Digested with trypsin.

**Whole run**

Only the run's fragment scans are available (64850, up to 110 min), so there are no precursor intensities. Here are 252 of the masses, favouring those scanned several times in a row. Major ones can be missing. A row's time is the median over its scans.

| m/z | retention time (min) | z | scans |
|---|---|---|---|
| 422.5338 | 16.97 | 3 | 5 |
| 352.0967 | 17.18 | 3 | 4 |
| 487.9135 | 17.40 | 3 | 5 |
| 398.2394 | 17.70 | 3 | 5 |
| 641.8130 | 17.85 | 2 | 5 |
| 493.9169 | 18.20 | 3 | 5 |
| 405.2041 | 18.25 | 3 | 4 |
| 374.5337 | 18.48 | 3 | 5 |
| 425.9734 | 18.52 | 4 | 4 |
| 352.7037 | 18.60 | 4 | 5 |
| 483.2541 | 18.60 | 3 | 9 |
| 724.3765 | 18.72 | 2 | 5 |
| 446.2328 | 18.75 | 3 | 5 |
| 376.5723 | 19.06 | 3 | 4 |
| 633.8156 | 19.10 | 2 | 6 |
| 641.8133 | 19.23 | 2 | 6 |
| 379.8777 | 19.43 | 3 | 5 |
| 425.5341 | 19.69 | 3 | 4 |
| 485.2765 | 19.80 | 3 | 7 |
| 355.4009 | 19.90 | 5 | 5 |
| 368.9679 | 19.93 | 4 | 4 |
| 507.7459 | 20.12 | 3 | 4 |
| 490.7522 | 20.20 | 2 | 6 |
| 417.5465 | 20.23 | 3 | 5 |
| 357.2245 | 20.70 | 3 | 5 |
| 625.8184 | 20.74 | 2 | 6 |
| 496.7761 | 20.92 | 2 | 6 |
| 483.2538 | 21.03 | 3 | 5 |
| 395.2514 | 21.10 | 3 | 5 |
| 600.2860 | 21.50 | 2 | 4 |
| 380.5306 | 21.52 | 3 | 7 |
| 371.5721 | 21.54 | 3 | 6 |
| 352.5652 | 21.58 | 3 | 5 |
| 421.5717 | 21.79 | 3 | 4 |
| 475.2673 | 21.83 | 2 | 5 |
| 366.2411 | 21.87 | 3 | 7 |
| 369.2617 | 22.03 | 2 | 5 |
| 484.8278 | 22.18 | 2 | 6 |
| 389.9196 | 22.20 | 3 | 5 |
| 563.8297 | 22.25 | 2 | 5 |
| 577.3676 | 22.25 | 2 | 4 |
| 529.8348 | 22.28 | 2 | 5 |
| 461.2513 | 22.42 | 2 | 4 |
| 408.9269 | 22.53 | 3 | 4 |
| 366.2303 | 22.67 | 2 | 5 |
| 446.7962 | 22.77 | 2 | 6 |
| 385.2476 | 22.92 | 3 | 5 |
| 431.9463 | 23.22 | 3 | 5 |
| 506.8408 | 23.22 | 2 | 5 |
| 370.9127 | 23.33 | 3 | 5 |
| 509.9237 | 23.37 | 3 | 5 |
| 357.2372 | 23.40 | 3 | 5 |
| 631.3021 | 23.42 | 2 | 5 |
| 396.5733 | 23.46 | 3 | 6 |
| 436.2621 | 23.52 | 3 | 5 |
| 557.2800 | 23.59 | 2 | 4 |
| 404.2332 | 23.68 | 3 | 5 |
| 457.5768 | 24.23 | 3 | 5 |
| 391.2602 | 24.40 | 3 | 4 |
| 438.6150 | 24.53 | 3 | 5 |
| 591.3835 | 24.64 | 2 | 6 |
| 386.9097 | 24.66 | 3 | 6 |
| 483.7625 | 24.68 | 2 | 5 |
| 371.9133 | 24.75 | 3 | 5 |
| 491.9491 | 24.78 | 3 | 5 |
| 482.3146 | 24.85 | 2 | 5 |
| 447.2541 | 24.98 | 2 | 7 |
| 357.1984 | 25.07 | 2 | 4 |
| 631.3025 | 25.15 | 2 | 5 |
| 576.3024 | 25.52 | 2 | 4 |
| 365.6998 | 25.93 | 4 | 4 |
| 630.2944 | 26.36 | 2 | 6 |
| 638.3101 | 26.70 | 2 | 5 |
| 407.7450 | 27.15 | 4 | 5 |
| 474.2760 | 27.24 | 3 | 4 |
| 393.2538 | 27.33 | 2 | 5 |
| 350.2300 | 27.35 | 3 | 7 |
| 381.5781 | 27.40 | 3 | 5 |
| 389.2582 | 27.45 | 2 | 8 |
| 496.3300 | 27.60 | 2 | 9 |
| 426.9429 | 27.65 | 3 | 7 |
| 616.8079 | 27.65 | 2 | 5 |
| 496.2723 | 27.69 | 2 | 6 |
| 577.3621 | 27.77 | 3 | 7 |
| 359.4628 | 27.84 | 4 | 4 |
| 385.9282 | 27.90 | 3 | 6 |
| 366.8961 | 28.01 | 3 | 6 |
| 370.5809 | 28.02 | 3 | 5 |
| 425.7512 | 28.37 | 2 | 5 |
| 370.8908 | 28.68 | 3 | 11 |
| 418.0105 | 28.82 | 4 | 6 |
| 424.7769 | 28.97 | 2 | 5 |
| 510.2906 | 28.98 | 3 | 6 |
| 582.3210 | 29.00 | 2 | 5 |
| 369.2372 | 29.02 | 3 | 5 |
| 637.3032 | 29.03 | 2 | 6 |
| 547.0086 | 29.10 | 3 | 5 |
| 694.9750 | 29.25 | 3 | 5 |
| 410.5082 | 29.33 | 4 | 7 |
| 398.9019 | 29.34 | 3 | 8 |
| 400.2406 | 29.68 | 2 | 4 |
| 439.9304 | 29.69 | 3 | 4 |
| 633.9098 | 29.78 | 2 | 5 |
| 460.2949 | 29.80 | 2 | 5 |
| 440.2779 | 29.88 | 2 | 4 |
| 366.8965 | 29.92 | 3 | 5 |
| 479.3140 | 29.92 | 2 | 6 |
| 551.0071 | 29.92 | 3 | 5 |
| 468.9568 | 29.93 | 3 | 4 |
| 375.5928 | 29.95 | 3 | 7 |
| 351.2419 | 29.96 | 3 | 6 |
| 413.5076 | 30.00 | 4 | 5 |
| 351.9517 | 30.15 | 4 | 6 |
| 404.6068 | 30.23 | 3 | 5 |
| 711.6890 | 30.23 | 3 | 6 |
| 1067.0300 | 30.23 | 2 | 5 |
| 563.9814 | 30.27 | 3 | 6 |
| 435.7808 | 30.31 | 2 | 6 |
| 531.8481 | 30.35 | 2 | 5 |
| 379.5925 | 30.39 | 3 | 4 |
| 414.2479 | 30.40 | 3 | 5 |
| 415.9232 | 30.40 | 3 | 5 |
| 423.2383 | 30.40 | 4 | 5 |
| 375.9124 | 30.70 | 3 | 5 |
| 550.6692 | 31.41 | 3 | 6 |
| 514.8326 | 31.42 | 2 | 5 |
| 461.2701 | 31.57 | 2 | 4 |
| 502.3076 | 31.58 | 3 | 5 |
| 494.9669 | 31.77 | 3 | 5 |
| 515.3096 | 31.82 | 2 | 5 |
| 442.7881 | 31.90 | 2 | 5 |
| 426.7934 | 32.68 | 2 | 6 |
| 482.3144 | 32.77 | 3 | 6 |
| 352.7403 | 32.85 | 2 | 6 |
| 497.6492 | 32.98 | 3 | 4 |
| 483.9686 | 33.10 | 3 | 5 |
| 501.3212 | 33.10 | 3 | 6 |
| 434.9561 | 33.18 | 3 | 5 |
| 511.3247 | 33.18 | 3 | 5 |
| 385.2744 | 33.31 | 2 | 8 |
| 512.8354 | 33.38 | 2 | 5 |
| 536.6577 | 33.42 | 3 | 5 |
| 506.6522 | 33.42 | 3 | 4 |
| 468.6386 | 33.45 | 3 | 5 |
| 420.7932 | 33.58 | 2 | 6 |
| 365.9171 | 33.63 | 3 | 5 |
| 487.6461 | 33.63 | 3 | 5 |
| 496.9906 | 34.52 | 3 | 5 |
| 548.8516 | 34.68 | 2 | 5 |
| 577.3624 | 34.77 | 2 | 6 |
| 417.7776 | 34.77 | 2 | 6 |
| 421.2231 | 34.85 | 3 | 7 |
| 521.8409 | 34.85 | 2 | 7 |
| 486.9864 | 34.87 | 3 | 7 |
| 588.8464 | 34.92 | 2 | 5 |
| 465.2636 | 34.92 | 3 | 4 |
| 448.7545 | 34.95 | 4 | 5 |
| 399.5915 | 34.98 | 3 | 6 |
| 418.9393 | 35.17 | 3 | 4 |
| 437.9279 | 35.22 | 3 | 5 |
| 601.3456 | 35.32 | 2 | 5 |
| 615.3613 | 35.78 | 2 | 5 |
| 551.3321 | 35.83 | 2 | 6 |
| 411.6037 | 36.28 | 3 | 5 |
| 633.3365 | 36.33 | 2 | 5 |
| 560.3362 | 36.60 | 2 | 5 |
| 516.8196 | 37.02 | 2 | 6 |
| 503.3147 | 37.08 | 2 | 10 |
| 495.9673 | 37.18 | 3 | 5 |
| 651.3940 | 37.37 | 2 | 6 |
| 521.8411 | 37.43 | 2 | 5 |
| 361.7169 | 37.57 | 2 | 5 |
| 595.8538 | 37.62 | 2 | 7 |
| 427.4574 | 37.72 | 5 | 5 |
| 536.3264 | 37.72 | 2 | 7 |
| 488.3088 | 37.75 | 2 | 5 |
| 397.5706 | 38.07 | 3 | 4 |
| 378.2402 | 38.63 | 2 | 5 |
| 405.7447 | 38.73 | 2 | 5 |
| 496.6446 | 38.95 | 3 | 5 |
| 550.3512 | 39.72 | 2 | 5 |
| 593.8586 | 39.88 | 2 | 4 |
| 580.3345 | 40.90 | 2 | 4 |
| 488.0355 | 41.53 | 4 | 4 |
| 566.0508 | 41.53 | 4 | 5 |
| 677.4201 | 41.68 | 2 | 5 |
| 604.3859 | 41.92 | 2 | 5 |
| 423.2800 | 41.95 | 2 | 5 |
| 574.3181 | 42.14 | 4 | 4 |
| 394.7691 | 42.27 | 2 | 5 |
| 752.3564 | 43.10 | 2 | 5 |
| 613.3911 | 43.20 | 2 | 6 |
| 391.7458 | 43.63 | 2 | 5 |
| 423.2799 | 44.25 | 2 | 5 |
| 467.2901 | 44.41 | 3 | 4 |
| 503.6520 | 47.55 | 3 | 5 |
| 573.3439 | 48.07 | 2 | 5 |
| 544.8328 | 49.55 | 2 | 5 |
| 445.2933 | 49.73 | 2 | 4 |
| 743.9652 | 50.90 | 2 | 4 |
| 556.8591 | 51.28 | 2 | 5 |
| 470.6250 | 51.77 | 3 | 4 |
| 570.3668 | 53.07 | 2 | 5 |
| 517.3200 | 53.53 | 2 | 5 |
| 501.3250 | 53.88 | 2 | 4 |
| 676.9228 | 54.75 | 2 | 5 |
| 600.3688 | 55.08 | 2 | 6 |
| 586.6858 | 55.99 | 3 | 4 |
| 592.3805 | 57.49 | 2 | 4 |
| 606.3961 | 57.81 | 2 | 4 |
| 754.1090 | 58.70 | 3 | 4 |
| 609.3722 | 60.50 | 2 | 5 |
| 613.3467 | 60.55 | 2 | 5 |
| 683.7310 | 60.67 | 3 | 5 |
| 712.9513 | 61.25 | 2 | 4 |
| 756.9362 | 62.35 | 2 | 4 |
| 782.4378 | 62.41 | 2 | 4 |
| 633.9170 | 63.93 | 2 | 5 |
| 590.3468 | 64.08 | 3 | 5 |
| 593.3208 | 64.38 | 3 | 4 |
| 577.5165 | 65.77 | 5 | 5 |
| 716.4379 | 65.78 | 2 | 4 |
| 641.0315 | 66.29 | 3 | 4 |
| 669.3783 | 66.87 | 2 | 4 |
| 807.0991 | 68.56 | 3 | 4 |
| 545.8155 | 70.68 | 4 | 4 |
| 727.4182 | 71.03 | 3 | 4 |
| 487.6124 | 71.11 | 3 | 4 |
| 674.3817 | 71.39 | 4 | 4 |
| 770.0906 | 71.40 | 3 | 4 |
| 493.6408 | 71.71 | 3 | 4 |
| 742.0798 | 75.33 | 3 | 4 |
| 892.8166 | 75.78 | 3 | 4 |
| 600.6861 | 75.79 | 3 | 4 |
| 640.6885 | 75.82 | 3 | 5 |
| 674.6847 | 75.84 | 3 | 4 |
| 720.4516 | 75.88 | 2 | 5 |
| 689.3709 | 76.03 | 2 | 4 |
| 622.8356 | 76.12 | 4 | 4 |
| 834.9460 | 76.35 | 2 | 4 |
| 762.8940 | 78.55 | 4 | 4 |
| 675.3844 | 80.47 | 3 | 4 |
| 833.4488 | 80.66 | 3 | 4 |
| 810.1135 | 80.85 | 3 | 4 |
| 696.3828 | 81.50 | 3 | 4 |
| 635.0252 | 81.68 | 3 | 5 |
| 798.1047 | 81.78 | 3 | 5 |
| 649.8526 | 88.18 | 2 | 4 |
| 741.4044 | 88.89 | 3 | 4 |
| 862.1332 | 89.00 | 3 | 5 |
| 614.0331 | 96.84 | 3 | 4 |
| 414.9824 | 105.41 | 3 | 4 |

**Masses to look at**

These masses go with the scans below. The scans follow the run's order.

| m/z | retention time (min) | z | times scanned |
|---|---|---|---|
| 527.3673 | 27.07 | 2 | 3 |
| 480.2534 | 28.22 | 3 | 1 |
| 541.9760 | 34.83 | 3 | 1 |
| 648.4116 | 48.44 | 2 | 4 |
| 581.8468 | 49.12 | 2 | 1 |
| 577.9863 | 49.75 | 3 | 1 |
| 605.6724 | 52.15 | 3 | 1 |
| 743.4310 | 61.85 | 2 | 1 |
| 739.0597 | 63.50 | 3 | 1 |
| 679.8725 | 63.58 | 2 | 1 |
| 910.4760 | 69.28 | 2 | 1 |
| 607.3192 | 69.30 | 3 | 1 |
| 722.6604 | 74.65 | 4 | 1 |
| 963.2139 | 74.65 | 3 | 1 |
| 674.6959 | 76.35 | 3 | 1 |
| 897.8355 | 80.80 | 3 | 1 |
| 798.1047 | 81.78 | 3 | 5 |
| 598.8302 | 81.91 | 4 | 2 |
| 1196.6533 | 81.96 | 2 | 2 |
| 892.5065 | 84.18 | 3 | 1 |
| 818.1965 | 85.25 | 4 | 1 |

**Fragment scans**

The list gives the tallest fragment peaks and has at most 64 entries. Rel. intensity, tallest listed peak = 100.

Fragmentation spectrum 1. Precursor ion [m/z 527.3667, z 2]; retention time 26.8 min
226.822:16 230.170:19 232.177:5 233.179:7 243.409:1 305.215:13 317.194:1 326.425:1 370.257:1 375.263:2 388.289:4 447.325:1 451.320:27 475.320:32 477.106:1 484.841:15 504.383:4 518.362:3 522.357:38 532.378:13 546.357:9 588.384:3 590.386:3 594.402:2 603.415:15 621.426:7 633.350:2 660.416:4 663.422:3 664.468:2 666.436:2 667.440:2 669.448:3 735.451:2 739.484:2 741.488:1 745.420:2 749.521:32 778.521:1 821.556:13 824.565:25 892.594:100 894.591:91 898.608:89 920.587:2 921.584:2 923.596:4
Assigned peaks: nothing assigned
Top hit: no confident match

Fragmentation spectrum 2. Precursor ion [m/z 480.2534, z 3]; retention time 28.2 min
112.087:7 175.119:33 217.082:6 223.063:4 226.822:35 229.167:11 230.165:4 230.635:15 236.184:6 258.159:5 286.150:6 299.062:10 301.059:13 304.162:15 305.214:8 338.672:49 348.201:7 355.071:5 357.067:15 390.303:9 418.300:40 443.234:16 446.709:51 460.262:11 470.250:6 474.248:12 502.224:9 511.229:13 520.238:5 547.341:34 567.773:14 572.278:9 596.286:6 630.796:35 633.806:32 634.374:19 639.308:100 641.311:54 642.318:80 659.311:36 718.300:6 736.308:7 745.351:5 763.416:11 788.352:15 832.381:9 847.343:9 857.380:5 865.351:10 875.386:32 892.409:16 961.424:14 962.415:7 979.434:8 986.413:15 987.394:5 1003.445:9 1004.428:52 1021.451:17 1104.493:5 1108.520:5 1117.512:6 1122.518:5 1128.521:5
Assigned peaks: 175.12 (y1), 304.16 (y2), 460.26 (y3), 230.64 (y3++), 338.67 (y5++), 892.41 (y7), 446.71 (y7++), 1021.45 (y8), 511.23 (y8++), 418.30 (b1), 547.34 (b2), 634.37 (b3), 763.42 (b4), 286.15 (y2-H2O), 443.23 (y3-NH3), 572.28 (y4-NH3), 659.31 (y5-NH3), 788.35 (y6-NH3), 875.39 (y7-NH3), 1003.45 (y8-H2O), 1004.43 (y8-NH3), 502.22 (y8-H2O++), 390.30 (a1), 474.25 (precursor-H2O+++), 217.08 (ES internal), 112.09 (R-NH3 immonium), 305.21 (cleaved tag)
Top hit: (tmtpro)-IESESERER
Probability correct: 99%

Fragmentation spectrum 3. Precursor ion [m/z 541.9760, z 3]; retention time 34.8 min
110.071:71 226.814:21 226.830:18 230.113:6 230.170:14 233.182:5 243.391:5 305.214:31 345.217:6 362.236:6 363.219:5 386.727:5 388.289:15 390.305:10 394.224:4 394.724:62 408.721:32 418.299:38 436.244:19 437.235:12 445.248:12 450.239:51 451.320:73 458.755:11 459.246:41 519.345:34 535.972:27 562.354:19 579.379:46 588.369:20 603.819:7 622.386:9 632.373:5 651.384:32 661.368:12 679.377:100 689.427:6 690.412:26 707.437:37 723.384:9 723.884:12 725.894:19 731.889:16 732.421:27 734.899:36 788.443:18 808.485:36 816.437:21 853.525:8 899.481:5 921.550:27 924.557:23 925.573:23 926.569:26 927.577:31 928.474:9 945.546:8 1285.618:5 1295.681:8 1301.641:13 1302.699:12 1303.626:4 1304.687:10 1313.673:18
Assigned peaks: 451.32 (y1), 579.38 (y2), 707.44 (y3), 808.49 (y4), 945.55 (y5), 603.82 (y7++), 418.30 (b1), 519.35 (b2), 679.38 (b3), 816.44 (b4), 408.72 (b4++), 459.25 (b5++), 562.35 (y2-NH3), 689.43 (y3-H2O), 690.41 (y3-NH3), 661.37 (b3-H2O), 899.48 (b5-H2O), 450.24 (b5-H2O++), 390.31 (a1), 651.38 (a3), 788.44 (a4), 535.97 (precursor-H2O+++), 230.11 (TQ internal), 110.07 (H immonium), 305.21 (cleaved tag)
Top hit: (tmtpro)-ITC(cam)HTQQK(tmtpro)
Probability correct: 99%

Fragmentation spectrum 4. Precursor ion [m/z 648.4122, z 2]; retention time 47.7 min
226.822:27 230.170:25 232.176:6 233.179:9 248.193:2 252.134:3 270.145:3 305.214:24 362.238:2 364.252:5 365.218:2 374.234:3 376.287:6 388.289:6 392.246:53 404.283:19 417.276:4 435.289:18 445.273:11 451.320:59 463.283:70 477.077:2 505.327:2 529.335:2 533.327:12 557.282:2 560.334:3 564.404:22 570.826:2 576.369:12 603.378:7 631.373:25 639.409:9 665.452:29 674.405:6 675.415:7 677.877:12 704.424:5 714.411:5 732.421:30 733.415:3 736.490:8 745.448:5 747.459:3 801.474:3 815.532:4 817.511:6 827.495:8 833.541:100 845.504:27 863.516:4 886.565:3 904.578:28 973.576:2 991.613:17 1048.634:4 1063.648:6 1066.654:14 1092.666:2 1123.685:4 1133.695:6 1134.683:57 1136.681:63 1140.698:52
Assigned peaks: 451.32 (y1), 564.40 (y2), 665.45 (y3), 736.49 (y4), 833.54 (y5), 417.28 (y5++), 904.58 (y6), 392.25 (b1), 463.28 (b2), 560.33 (b3), 631.37 (b4), 732.42 (b5), 845.50 (b6), 815.53 (y5-H2O), 886.57 (y6-H2O), 445.27 (b2-H2O), 714.41 (b5-H2O), 827.50 (b6-H2O), 364.25 (a1), 435.29 (a2), 603.38 (a4), 704.42 (a5), 817.51 (a6), 639.41 (precursor-H2O++), 252.13 (PAT-H2O internal), 270.15 (PAT internal), 305.21 (cleaved tag)
Top hit: (tmtpro)-SAPATLK(tmtpro)
Probability correct: 99%

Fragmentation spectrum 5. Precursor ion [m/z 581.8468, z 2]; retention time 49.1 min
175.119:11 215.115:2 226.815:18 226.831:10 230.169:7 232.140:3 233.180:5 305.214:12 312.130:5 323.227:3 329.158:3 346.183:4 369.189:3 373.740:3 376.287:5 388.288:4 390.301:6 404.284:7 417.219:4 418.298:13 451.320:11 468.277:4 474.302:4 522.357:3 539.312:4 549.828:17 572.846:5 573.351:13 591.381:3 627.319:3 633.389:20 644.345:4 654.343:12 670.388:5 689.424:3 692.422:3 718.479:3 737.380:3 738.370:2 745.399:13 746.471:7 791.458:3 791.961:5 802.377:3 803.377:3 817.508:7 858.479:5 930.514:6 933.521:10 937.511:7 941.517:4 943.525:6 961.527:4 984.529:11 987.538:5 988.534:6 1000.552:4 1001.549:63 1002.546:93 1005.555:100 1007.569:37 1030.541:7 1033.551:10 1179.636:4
Assigned peaks: 175.12 (y1), 232.14 (y2), 346.18 (y3), 417.22 (y4), 644.35 (y6), 745.40 (y7), 418.30 (b1), 633.39 (b3), 746.47 (b4), 817.51 (b5), 215.12 (y2-NH3), 329.16 (y3-NH3), 627.32 (y6-NH3), 390.30 (a1), 718.48 (a4), 572.85 (precursor-H2O++), 305.21 (cleaved tag)
Top hit: (tmtpro)-ITNLANGR
Probability correct: 99%

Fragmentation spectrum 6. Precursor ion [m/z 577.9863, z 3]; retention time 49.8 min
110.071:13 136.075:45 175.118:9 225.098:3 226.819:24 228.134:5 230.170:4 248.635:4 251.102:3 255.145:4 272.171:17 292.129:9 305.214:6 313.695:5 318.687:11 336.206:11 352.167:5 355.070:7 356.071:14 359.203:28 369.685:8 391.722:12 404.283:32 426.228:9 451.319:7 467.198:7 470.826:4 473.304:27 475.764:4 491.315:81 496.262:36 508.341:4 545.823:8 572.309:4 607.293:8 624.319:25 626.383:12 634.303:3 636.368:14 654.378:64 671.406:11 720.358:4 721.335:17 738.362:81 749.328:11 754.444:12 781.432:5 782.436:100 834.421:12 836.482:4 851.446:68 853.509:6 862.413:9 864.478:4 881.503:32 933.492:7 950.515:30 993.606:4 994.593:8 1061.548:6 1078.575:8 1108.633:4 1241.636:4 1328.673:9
Assigned peaks: 175.12 (y1), 272.17 (y2), 359.20 (y3), 496.26 (y4), 248.64 (y4++), 624.32 (y5), 738.36 (y6), 369.69 (y6++), 851.45 (y7), 426.23 (y7++), 950.52 (y8), 475.76 (y8++), 1078.58 (y9), 1241.64 (y10), 1328.67 (y11), 404.28 (b1), 491.32 (b2), 654.38 (b3), 782.44 (b4), 881.50 (b5), 994.59 (b6), 1108.63 (b7), 255.15 (y2-NH3), 607.29 (y5-NH3), 720.36 (y6-H2O), 721.34 (y6-NH3), 834.42 (y7-NH3), 933.49 (y8-NH3), 1061.55 (y9-NH3), 473.30 (b2-H2O), 636.37 (b3-H2O), 864.48 (b5-NH3), 626.38 (a3), 754.44 (a4), 853.51 (a5), 572.31 (precursor-NH3+++), 225.10 (HS internal), 228.13 (QV internal), 251.10 (SY internal), 292.13 (YQ internal), 467.20 (NQHS internal), 110.07 (H immonium), 136.08 (Y immonium), 305.21 (cleaved tag)
Top hit: (tmtpro)-VSYQVLNQHSPR
Probability correct: 99%

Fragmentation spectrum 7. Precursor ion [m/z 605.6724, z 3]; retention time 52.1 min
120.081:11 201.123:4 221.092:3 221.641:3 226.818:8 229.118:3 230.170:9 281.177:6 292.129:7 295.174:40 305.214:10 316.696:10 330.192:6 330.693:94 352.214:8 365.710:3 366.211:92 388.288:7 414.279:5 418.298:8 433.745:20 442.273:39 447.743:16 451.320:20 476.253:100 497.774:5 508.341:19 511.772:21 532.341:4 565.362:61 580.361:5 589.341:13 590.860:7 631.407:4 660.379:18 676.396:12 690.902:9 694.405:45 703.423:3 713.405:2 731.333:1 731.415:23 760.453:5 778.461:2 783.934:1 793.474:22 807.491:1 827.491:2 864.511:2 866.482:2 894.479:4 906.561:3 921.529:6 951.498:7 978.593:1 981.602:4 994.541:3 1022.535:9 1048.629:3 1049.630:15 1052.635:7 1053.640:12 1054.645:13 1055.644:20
Assigned peaks: 451.32 (y1), 508.34 (y2), 565.36 (y3), 694.41 (y4), 793.47 (y5), 864.51 (y6), 921.53 (y7), 442.27 (b1), 221.64 (b1++), 589.34 (b2), 295.17 (b2++), 660.38 (b3), 330.69 (b3++), 731.42 (b4), 366.21 (b4++), 894.48 (b5), 447.74 (b5++), 951.50 (b6), 476.25 (b6++), 1022.54 (b7), 511.77 (b7++), 676.40 (y4-H2O), 713.41 (b4-H2O), 414.28 (a1), 703.42 (a4), 866.48 (a5), 994.54 (a7), 201.12 (VE-CO internal), 221.09 (YG internal), 229.12 (VE internal), 292.13 (AYG internal), 120.08 (F immonium), 305.21 (cleaved tag)
Top hit: (tmtpro)-HFAAYGAVEGGK(tmtpro)
Probability correct: 99%

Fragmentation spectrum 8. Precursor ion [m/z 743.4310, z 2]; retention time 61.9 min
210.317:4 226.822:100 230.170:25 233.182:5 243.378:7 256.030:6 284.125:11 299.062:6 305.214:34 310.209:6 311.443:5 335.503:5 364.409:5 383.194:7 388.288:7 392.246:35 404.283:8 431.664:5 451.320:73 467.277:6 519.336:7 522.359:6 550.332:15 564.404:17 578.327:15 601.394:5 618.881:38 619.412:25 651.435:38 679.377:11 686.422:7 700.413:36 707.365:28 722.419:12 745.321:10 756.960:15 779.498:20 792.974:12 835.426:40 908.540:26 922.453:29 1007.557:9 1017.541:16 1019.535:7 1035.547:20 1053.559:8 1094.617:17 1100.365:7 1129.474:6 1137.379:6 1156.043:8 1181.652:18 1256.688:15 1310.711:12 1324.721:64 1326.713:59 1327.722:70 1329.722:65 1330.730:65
Assigned peaks: 451.32 (y1), 564.40 (y2), 651.44 (y3), 779.50 (y4), 908.54 (y5), 1094.62 (y6), 392.25 (b1), 578.33 (b2), 707.37 (b3), 835.43 (b4), 922.45 (b5), 1035.55 (b6), 1017.54 (b6-H2O), 550.33 (a2), 679.38 (a3), 305.21 (cleaved tag)
Top hit: (tmtpro)-SWEQSLK(tmtpro)
Probability correct: 99%

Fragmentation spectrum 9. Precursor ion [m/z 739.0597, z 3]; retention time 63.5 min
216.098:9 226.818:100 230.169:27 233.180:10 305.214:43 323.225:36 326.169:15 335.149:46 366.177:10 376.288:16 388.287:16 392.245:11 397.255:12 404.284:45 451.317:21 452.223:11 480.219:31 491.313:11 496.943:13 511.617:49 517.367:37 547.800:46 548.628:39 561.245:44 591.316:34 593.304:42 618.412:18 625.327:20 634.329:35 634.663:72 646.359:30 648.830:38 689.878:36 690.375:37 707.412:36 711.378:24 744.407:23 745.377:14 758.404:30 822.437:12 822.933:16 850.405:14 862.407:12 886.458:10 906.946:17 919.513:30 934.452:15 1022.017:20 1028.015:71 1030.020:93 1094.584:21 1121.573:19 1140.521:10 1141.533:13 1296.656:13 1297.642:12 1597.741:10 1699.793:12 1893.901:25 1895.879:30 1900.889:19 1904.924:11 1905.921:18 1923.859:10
Assigned peaks: 335.15 (y2), 561.25 (y4), 1094.58 (y6), 547.80 (y6++), 1296.66 (y8), 648.83 (y8++), 1597.74 (y10), 404.28 (b1), 517.37 (b2), 618.41 (b3), 919.51 (b5), 1121.57 (b7), 376.29 (a1), 305.21 (cleaved tag)
Top hit: (tmtpro)-VLTWDSDTK(tmtpro)PEC(cam)R
Probability correct: 99%

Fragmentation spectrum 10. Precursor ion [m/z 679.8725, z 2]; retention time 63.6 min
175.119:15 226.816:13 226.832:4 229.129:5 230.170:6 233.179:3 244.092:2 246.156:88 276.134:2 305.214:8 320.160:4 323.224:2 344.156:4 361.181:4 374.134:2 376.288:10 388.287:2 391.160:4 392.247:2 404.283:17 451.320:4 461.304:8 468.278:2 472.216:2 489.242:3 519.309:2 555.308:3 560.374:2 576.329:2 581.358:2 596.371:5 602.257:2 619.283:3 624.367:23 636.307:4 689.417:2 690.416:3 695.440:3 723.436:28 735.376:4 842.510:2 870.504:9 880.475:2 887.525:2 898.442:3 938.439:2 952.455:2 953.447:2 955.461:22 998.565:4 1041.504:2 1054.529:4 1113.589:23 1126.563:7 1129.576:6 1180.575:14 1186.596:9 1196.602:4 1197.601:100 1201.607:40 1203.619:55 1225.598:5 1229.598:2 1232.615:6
Assigned peaks: 175.12 (y1), 246.16 (y2), 361.18 (y3), 489.24 (y4), 636.31 (y5), 735.38 (y6), 898.44 (y7), 955.46 (y8), 404.28 (b1), 461.30 (b2), 624.37 (b3), 723.44 (b4), 870.50 (b5), 998.57 (b6), 1113.59 (b7), 229.13 (y2-NH3), 344.16 (y3-NH3), 472.22 (y4-NH3), 619.28 (y5-NH3), 938.44 (y8-NH3), 376.29 (a1), 596.37 (a3), 695.44 (a4), 842.51 (a5), 244.09 (QD internal), 276.13 (FQ internal), 320.16 (GYV internal), 391.16 (FQD internal), 305.21 (cleaved tag)
Top hit: (tmtpro)-VGYVFQDAR
Probability correct: 99%

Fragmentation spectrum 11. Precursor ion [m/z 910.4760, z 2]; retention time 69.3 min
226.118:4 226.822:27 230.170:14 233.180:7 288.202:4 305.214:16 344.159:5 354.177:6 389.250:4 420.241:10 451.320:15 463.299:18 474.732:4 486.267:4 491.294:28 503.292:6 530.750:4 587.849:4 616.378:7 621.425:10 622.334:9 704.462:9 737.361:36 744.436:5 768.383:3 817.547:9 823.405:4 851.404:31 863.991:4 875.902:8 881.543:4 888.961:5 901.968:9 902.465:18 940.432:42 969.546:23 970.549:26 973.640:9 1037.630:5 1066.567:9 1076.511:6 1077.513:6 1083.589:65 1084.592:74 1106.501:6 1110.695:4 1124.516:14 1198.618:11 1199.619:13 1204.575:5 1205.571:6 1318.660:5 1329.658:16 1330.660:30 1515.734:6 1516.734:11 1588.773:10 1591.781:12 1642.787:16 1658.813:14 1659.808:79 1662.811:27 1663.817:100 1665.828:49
Assigned peaks: 288.20 (y2), 389.25 (y3), 503.29 (y4), 616.38 (y5), 744.44 (y6), 969.55 (y8), 1083.59 (y9), 1198.62 (y10), 1329.66 (y11), 491.29 (b1), 622.33 (b2), 737.36 (b3), 851.40 (b4), 1076.51 (b6), 1204.58 (b7), 486.27 (y4-NH3), 1066.57 (y9-NH3), 1515.73 (b10-NH3), 463.30 (a1), 823.41 (a4), 901.97 (precursor-NH3++), 354.18 (PQQ internal), 305.21 (cleaved tag), 902.47 (precursor-NH3++ 13C), 970.55 (y8 13C), 1077.51 (b6 13C), 1084.59 (y9 13C), 1199.62 (y10 13C), 1205.57 (b7 13C), 1516.73 (b10-NH3 13C)
Top hit: (tmtpro)-WMDNPQQLNTLR
Probability correct: 99%
Probable second peptide in the scan: (tmtpro)-DFGGSGDPSPYTAHGVLM(ox)GIK(tmtpro), charge 3, m/z 910.81; its peaks: 451.32 (y1), 621.43 (y3), 768.38 (b5), 881.54 (y5), 940.43 (b7), 1037.63 (y7), 1124.52 (b9)

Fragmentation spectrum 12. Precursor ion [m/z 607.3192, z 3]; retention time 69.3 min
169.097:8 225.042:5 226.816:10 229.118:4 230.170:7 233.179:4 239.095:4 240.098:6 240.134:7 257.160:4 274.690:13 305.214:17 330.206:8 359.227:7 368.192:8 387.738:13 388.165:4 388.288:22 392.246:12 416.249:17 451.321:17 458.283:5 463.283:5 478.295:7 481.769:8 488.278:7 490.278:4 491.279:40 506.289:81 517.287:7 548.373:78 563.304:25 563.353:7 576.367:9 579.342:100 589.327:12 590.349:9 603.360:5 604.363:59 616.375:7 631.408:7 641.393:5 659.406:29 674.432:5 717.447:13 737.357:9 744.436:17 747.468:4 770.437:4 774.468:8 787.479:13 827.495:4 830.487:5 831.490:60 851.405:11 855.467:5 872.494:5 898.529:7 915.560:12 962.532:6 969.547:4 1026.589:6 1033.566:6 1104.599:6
The same neutral mass as scan 11, in a different charge state and at about the same time. Recurring here: scan 11's b3, b4, y5, y6 and y8.
Assigned peaks: 616.38 (y5), 744.44 (y6), 872.49 (y7), 969.55 (y8), 737.36 (b3), 851.41 (b4), 855.47 (y7-NH3), 305.21 (cleaved tag)
Top hit: (tmtpro)-WMDNPQQLNTLR
Probability correct: 90%
Probable second peptide in the scan: (tmtpro)-GEILGGMAAVEQPEK(tmtpro)PAAQPK(tmtpro), charge 5, m/z 607.55; its peaks: 451.32 (y1), 491.28 (b2), 548.37 (y2), 604.36 (b3), 717.45 (b4), 747.47 (y4), 774.47 (b5), 831.49 (b6), 915.56 (y6), 962.53 (b7), 1033.57 (b8), 1104.60 (b9)

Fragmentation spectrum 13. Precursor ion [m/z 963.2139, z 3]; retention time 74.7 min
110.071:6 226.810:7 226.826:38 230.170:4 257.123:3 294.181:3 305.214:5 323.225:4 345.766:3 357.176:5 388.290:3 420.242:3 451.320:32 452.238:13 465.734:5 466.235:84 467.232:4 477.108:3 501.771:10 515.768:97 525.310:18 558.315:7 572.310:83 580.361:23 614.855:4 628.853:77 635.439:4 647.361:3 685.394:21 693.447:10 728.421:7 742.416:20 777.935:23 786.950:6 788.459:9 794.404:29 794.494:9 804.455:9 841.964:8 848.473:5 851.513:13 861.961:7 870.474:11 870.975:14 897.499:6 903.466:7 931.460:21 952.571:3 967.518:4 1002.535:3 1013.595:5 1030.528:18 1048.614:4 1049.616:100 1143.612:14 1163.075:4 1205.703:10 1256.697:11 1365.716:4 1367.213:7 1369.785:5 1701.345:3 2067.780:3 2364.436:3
Assigned peaks: 451.32 (y1), 580.36 (y2), 693.45 (y3), 794.49 (y4), 851.51 (y5), 952.57 (y6), 1049.62 (y7), 525.31 (y7++), 1205.70 (y9), 794.40 (b4), 931.46 (b5), 466.24 (b5++), 1030.53 (b6), 515.77 (b6++), 1143.61 (b7), 572.31 (b7++), 1256.70 (b8), 628.85 (b8++), 1369.79 (b9), 685.39 (b9++), 742.42 (b10++), 777.94 (b11++), 841.96 (b12++), 870.47 (b13++), 861.96 (b13-NH3++), 903.47 (a5), 1002.54 (a6), 257.12 (AQG internal), 357.18 (PTGT internal), 110.07 (H immonium), 305.21 (cleaved tag), 870.98 (b13++ 13C)
Top hit: (tmtpro)-MQTEHVILLNAQGVPTGTLEK(tmtpro)
Probability correct: 99%

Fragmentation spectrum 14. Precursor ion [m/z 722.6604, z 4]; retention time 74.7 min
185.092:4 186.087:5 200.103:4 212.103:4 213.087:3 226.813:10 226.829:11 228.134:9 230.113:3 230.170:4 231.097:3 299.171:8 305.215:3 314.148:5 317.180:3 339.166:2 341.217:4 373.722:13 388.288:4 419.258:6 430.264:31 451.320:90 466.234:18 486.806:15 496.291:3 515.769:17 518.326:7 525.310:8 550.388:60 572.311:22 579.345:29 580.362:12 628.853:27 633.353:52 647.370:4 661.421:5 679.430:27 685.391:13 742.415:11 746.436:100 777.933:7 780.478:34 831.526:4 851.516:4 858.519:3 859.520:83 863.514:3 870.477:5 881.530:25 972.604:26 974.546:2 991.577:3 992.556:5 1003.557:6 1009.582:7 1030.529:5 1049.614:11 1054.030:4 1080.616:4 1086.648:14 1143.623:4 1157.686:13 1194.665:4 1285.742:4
The same neutral mass as scan 13, at another charge and at about the same time. Recurring here: that scan's b10++, b11++, b13++, y1, y2, y5, y7 and y7++.
Assigned peaks: 451.32 (y1), 580.36 (y2), 851.52 (y5), 1049.61 (y7), 525.31 (y7++), 466.23 (b5++), 1030.53 (b6), 515.77 (b6++), 1143.62 (b7), 572.31 (b7++), 628.85 (b8++), 685.39 (b9++), 742.42 (b10++), 777.93 (b11++), 870.48 (b13++), 299.17 (LNA internal), 314.15 (NAQ internal), 341.22 (LLN internal), 305.22 (cleaved tag)
Top hit: (tmtpro)-MQTEHVILLNAQGVPTGTLEK(tmtpro)
Probability correct: 99%

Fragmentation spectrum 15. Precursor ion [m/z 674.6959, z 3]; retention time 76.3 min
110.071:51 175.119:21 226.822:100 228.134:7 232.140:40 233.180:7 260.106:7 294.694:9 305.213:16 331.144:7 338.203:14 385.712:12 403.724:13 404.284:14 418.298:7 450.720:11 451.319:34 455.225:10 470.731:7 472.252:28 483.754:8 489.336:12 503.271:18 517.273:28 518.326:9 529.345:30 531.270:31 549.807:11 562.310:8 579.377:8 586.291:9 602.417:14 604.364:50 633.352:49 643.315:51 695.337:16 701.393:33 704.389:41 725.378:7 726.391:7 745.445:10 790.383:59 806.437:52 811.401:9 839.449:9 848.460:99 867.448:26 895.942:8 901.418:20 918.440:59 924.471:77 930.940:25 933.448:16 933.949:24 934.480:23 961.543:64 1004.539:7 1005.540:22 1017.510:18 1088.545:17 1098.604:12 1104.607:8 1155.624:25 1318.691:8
Assigned peaks: 175.12 (y1), 529.35 (y4), 701.39 (y6), 848.46 (y7), 961.54 (y8), 1098.60 (y9), 549.81 (y9++), 1155.62 (y10), 1318.69 (y11), 404.28 (b1), 518.33 (b2), 633.35 (b3), 704.39 (b4), 867.45 (b5), 924.47 (b6), 531.27 (b7++), 811.40 (b12++), 110.07 (H immonium), 305.21 (cleaved tag)
Top hit: (tmtpro)-VNDAYGHLFGDQLLR
Probability correct: 99%
Probable second peptide in the scan: (tmtpro)-LGEAMQAVQFGNPAER, charge 3, m/z 674.68; its peaks: 472.25 (y4), 586.29 (y5), 604.36 (b3), 643.32 (y6), 790.38 (y7), 806.44 (b5), 918.44 (y8), 1005.54 (b7), 1017.51 (y9), 1088.55 (y10), 1104.61 (b8)

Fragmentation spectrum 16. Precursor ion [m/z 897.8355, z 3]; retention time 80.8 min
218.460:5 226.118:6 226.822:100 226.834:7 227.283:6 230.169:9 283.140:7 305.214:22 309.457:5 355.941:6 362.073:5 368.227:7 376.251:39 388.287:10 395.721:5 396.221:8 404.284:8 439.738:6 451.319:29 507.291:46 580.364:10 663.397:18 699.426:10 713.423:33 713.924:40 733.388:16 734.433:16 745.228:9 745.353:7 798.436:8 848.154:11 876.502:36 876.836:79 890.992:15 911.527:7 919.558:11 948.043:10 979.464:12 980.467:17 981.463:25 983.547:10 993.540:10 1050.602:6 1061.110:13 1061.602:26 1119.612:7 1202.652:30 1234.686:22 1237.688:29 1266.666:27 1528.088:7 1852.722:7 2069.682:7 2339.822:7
Assigned peaks: 451.32 (y1), 580.36 (y2), 798.44 (y4), 911.53 (y5), 1266.67 (y8), 376.25 (b1), 507.29 (b2), 733.39 (b4), 993.54 (b6), 713.42 (b7++), 890.99 (b10++), 663.40 (y3-CH4SO), 734.43 (y4-CH4SO), 1202.65 (y8-CH4SO), 876.50 (precursor-CH4SO+++), 919.56 (PELFK(tmtpro) internal), 305.21 (cleaved tag), 713.92 (b7++ 13C), 876.84 (precursor-CH4SO+++ 13C)
Top hit: (tmtpro)-AMPELFK(tmtpro)PEEIAM(ox)EK(tmtpro)
Probability correct: 99%

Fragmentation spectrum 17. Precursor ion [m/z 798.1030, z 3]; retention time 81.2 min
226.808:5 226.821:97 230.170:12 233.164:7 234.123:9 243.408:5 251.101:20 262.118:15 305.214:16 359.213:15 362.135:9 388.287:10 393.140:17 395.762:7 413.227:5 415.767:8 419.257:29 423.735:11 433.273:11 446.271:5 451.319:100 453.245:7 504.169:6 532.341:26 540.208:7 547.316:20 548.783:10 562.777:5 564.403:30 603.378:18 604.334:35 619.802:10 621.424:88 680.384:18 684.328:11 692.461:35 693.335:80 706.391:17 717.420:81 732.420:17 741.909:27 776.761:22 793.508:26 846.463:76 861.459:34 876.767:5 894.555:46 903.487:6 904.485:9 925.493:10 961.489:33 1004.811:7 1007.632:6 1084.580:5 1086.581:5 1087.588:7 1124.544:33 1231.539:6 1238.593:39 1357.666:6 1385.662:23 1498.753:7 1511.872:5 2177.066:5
Assigned peaks: 451.32 (y1), 564.40 (y2), 621.42 (y3), 692.46 (y4), 793.51 (y5), 894.56 (y6), 1007.63 (y7), 419.26 (b1), 547.32 (b3), 604.33 (b4), 717.42 (b5), 846.46 (b6), 961.49 (b7), 1124.54 (b8), 1238.59 (b9), 1385.66 (b10), 1498.75 (b11), 1357.67 (a10), 234.12 (NF-CO internal), 262.12 (NF internal), 393.14 (N(deam)YN internal), 540.21 (N(deam)YNF internal), 305.21 (cleaved tag)
Top hit: (tmtpro)-NGAGIEN(deam)YNFITTAGLK(tmtpro)
Probability correct: 99%

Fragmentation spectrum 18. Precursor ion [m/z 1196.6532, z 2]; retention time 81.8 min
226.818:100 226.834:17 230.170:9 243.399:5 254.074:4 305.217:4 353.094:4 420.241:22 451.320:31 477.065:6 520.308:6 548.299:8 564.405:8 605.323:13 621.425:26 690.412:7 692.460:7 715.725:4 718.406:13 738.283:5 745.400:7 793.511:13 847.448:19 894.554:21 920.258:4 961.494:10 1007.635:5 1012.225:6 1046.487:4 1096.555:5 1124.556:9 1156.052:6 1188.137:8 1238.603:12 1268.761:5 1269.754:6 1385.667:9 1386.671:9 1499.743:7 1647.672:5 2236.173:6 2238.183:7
Same neutral mass as scan 17, at another charge. A modification may sit on another residue here, which would move the fragments between the two sites. The peaks in common include scan 17's b10, y1, y2, y3, y4, y5, y6 and y7.
Assigned peaks: 451.32 (y1), 564.41 (y2), 621.43 (y3), 692.46 (y4), 793.51 (y5), 894.55 (y6), 1007.64 (y7), 1268.76 (y9), 420.24 (b1), 548.30 (b3), 605.32 (b4), 718.41 (b5), 847.45 (b6), 961.49 (b7), 1124.56 (b8), 1238.60 (b9), 1385.67 (b10), 520.31 (a3), 690.41 (a5), 1096.56 (a8), 1188.14 (precursor-NH3++), 305.22 (cleaved tag), 1269.75 (y9 13C), 1386.67 (b10 13C)
Top hit: (tmtpro)-N(deam)GAGIENYNFITTAGLK(tmtpro)
Probability correct: 99%

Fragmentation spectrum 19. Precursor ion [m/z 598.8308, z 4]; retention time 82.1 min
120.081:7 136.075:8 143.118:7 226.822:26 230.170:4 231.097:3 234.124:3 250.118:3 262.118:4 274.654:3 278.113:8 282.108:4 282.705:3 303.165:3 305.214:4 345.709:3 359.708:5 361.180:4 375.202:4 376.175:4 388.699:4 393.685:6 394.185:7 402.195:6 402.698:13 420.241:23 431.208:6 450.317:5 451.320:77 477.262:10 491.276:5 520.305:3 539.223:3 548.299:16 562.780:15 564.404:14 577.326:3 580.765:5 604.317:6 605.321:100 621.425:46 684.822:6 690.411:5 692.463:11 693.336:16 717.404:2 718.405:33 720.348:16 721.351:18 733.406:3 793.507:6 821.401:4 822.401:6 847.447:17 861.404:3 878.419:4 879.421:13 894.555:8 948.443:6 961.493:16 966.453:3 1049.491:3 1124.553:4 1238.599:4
Same neutral mass as scan 18, in a different charge state and at about the same time. Recurring here: scan 18's b8, b9, y1, y2, y3, y4, y5 and y6.
Assigned peaks: 451.32 (y1), 564.40 (y2), 282.71 (y2++), 621.43 (y3), 692.46 (y4), 793.51 (y5), 894.56 (y6), 420.24 (b1), 477.26 (b2), 548.30 (b3), 605.32 (b4), 718.41 (b5), 847.45 (b6), 961.49 (b7), 1124.55 (b8), 1238.60 (b9), 520.31 (a3), 577.33 (a4), 690.41 (a5), 234.12 (NF-CO internal), 250.12 (NY-CO internal), 262.12 (NF internal), 278.11 (NY internal), 375.20 (NFI internal), 539.22 (NYNF internal), 120.08 (F immonium), 136.08 (Y immonium), 305.21 (cleaved tag)
Top hit: (tmtpro)-N(deam)GAGIENYNFITTAGLK(tmtpro)
Probability correct: 99%

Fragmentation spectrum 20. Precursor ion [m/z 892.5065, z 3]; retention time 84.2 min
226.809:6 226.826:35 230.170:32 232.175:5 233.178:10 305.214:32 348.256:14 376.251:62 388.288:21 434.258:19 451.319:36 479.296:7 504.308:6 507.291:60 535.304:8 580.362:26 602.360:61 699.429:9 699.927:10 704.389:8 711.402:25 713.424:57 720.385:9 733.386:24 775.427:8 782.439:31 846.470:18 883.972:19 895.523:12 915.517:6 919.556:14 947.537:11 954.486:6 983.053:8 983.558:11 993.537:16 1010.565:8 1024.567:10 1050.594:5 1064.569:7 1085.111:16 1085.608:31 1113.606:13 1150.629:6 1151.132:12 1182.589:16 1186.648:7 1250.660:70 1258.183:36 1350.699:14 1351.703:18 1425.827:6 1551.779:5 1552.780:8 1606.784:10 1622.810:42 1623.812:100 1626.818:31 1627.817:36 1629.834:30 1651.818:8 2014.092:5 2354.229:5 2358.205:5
Compared with scan 16, the neutral mass is about 15.99 Da lighter. The peaks in common include that scan's b1, b2, b4, b6, b7++, y1 and y2. Moved by the same mass: scan 16's y4 to 782.44, y5 to 895.52, y8 to 1250.66.
Assigned peaks: 451.32 (y1), 580.36 (y2), 711.40 (y3), 782.44 (y4), 895.52 (y5), 1024.57 (y6), 1250.66 (y8), 915.52 (y10++), 1085.11 (y13++), 1150.63 (y14++), 376.25 (b1), 507.29 (b2), 733.39 (b4), 846.47 (b5), 993.54 (b6), 713.42 (b7++), 947.54 (b11++), 983.05 (b12++), 348.26 (a1), 479.30 (a2), 919.56 (PELFK(tmtpro) internal), 305.21 (cleaved tag), 983.56 (b12++ 13C), 1085.61 (y13++ 13C), 1151.13 (y14++ 13C)
Top hit: (tmtpro)-AMPELFK(tmtpro)PEEIAMEK(tmtpro)
Probability correct: 99%
Probable second peptide in the scan: (tmtpro)-ETGQSFLDNILSR, charge 2, m/z 892.48; its peaks: 535.30 (b2), 602.36 (y5), 720.39 (b4), 954.49 (b6), 1064.57 (y9), 1182.59 (b8), 1350.70 (y12)

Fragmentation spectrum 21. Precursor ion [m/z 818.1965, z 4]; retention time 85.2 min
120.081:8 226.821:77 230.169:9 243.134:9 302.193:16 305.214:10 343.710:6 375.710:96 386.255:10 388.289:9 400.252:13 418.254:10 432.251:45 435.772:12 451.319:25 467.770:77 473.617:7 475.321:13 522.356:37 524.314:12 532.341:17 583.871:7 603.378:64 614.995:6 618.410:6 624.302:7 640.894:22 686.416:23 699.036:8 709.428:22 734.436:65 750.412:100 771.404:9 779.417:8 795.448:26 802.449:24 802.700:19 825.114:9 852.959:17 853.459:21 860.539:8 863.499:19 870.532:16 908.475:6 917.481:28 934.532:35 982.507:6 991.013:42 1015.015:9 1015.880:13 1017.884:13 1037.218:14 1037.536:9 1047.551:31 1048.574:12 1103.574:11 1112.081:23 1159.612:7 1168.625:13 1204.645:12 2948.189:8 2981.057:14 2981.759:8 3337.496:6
Assigned peaks: 451.32 (y1), 522.36 (y2), 734.44 (y4), 583.87 (y5++), 640.89 (y6++), 709.43 (y7++), 795.45 (y9++), 852.96 (y10++), 917.48 (y11++), 991.01 (y12++), 1047.55 (y13++), 1112.08 (y14++), 1168.63 (y15++), 779.42 (y15+++), 475.32 (b2), 532.34 (b3), 603.38 (b4), 750.41 (b5), 863.50 (b6), 934.53 (b7), 908.48 (y11-H2O++), 982.51 (y12-NH3++), 1103.57 (y14-NH3++), 1159.61 (y15-H2O++), 686.42 (b5-CH4SO), 870.53 (b7-CH4SO), 243.13 (IE internal), 120.08 (F immonium), 305.21 (cleaved tag), 853.46 (y10++ 13C)
Top hit: (tmtpro)-GLGAM(ox)IAIELFEDGDHNK(tmtpro)PDAK(tmtpro)
Probability correct: 99%

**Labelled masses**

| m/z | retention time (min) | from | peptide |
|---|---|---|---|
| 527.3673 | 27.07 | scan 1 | unlabelled |
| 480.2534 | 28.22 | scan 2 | (tmtpro)-IESESERER |
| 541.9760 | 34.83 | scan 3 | (tmtpro)-ITC(cam)HTQQK(tmtpro) |
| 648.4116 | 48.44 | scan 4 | (tmtpro)-SAPATLK(tmtpro) |
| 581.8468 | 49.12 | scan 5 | (tmtpro)-ITNLANGR |
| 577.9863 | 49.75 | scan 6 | (tmtpro)-VSYQVLNQHSPR |
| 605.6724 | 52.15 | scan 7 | (tmtpro)-HFAAYGAVEGGK(tmtpro) |
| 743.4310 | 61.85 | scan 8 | (tmtpro)-SWEQSLK(tmtpro) |
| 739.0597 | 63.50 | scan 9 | (tmtpro)-VLTWDSDTK(tmtpro)PEC(cam)R |
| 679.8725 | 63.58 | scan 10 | (tmtpro)-VGYVFQDAR |
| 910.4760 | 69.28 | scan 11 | (tmtpro)-WMDNPQQLNTLR |
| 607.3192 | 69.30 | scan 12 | (tmtpro)-WMDNPQQLNTLR |
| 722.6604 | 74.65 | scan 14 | (tmtpro)-MQTEHVILLNAQGVPTGTLEK(tmtpro) |
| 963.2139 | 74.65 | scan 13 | (tmtpro)-MQTEHVILLNAQGVPTGTLEK(tmtpro) |
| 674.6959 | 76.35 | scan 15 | (tmtpro)-VNDAYGHLFGDQLLR |
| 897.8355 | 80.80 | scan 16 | (tmtpro)-AMPELFK(tmtpro)PEEIAM(ox)EK(tmtpro) |
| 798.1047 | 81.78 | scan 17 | (tmtpro)-NGAGIEN(deam)YNFITTAGLK(tmtpro) |
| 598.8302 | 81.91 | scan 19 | (tmtpro)-N(deam)GAGIENYNFITTAGLK(tmtpro) |
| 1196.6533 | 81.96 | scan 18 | (tmtpro)-N(deam)GAGIENYNFITTAGLK(tmtpro) |
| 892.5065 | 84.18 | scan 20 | (tmtpro)-AMPELFK(tmtpro)PEEIAMEK(tmtpro) |
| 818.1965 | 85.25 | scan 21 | (tmtpro)-GLGAM(ox)IAIELFEDGDHNK(tmtpro)PDAK(tmtpro) |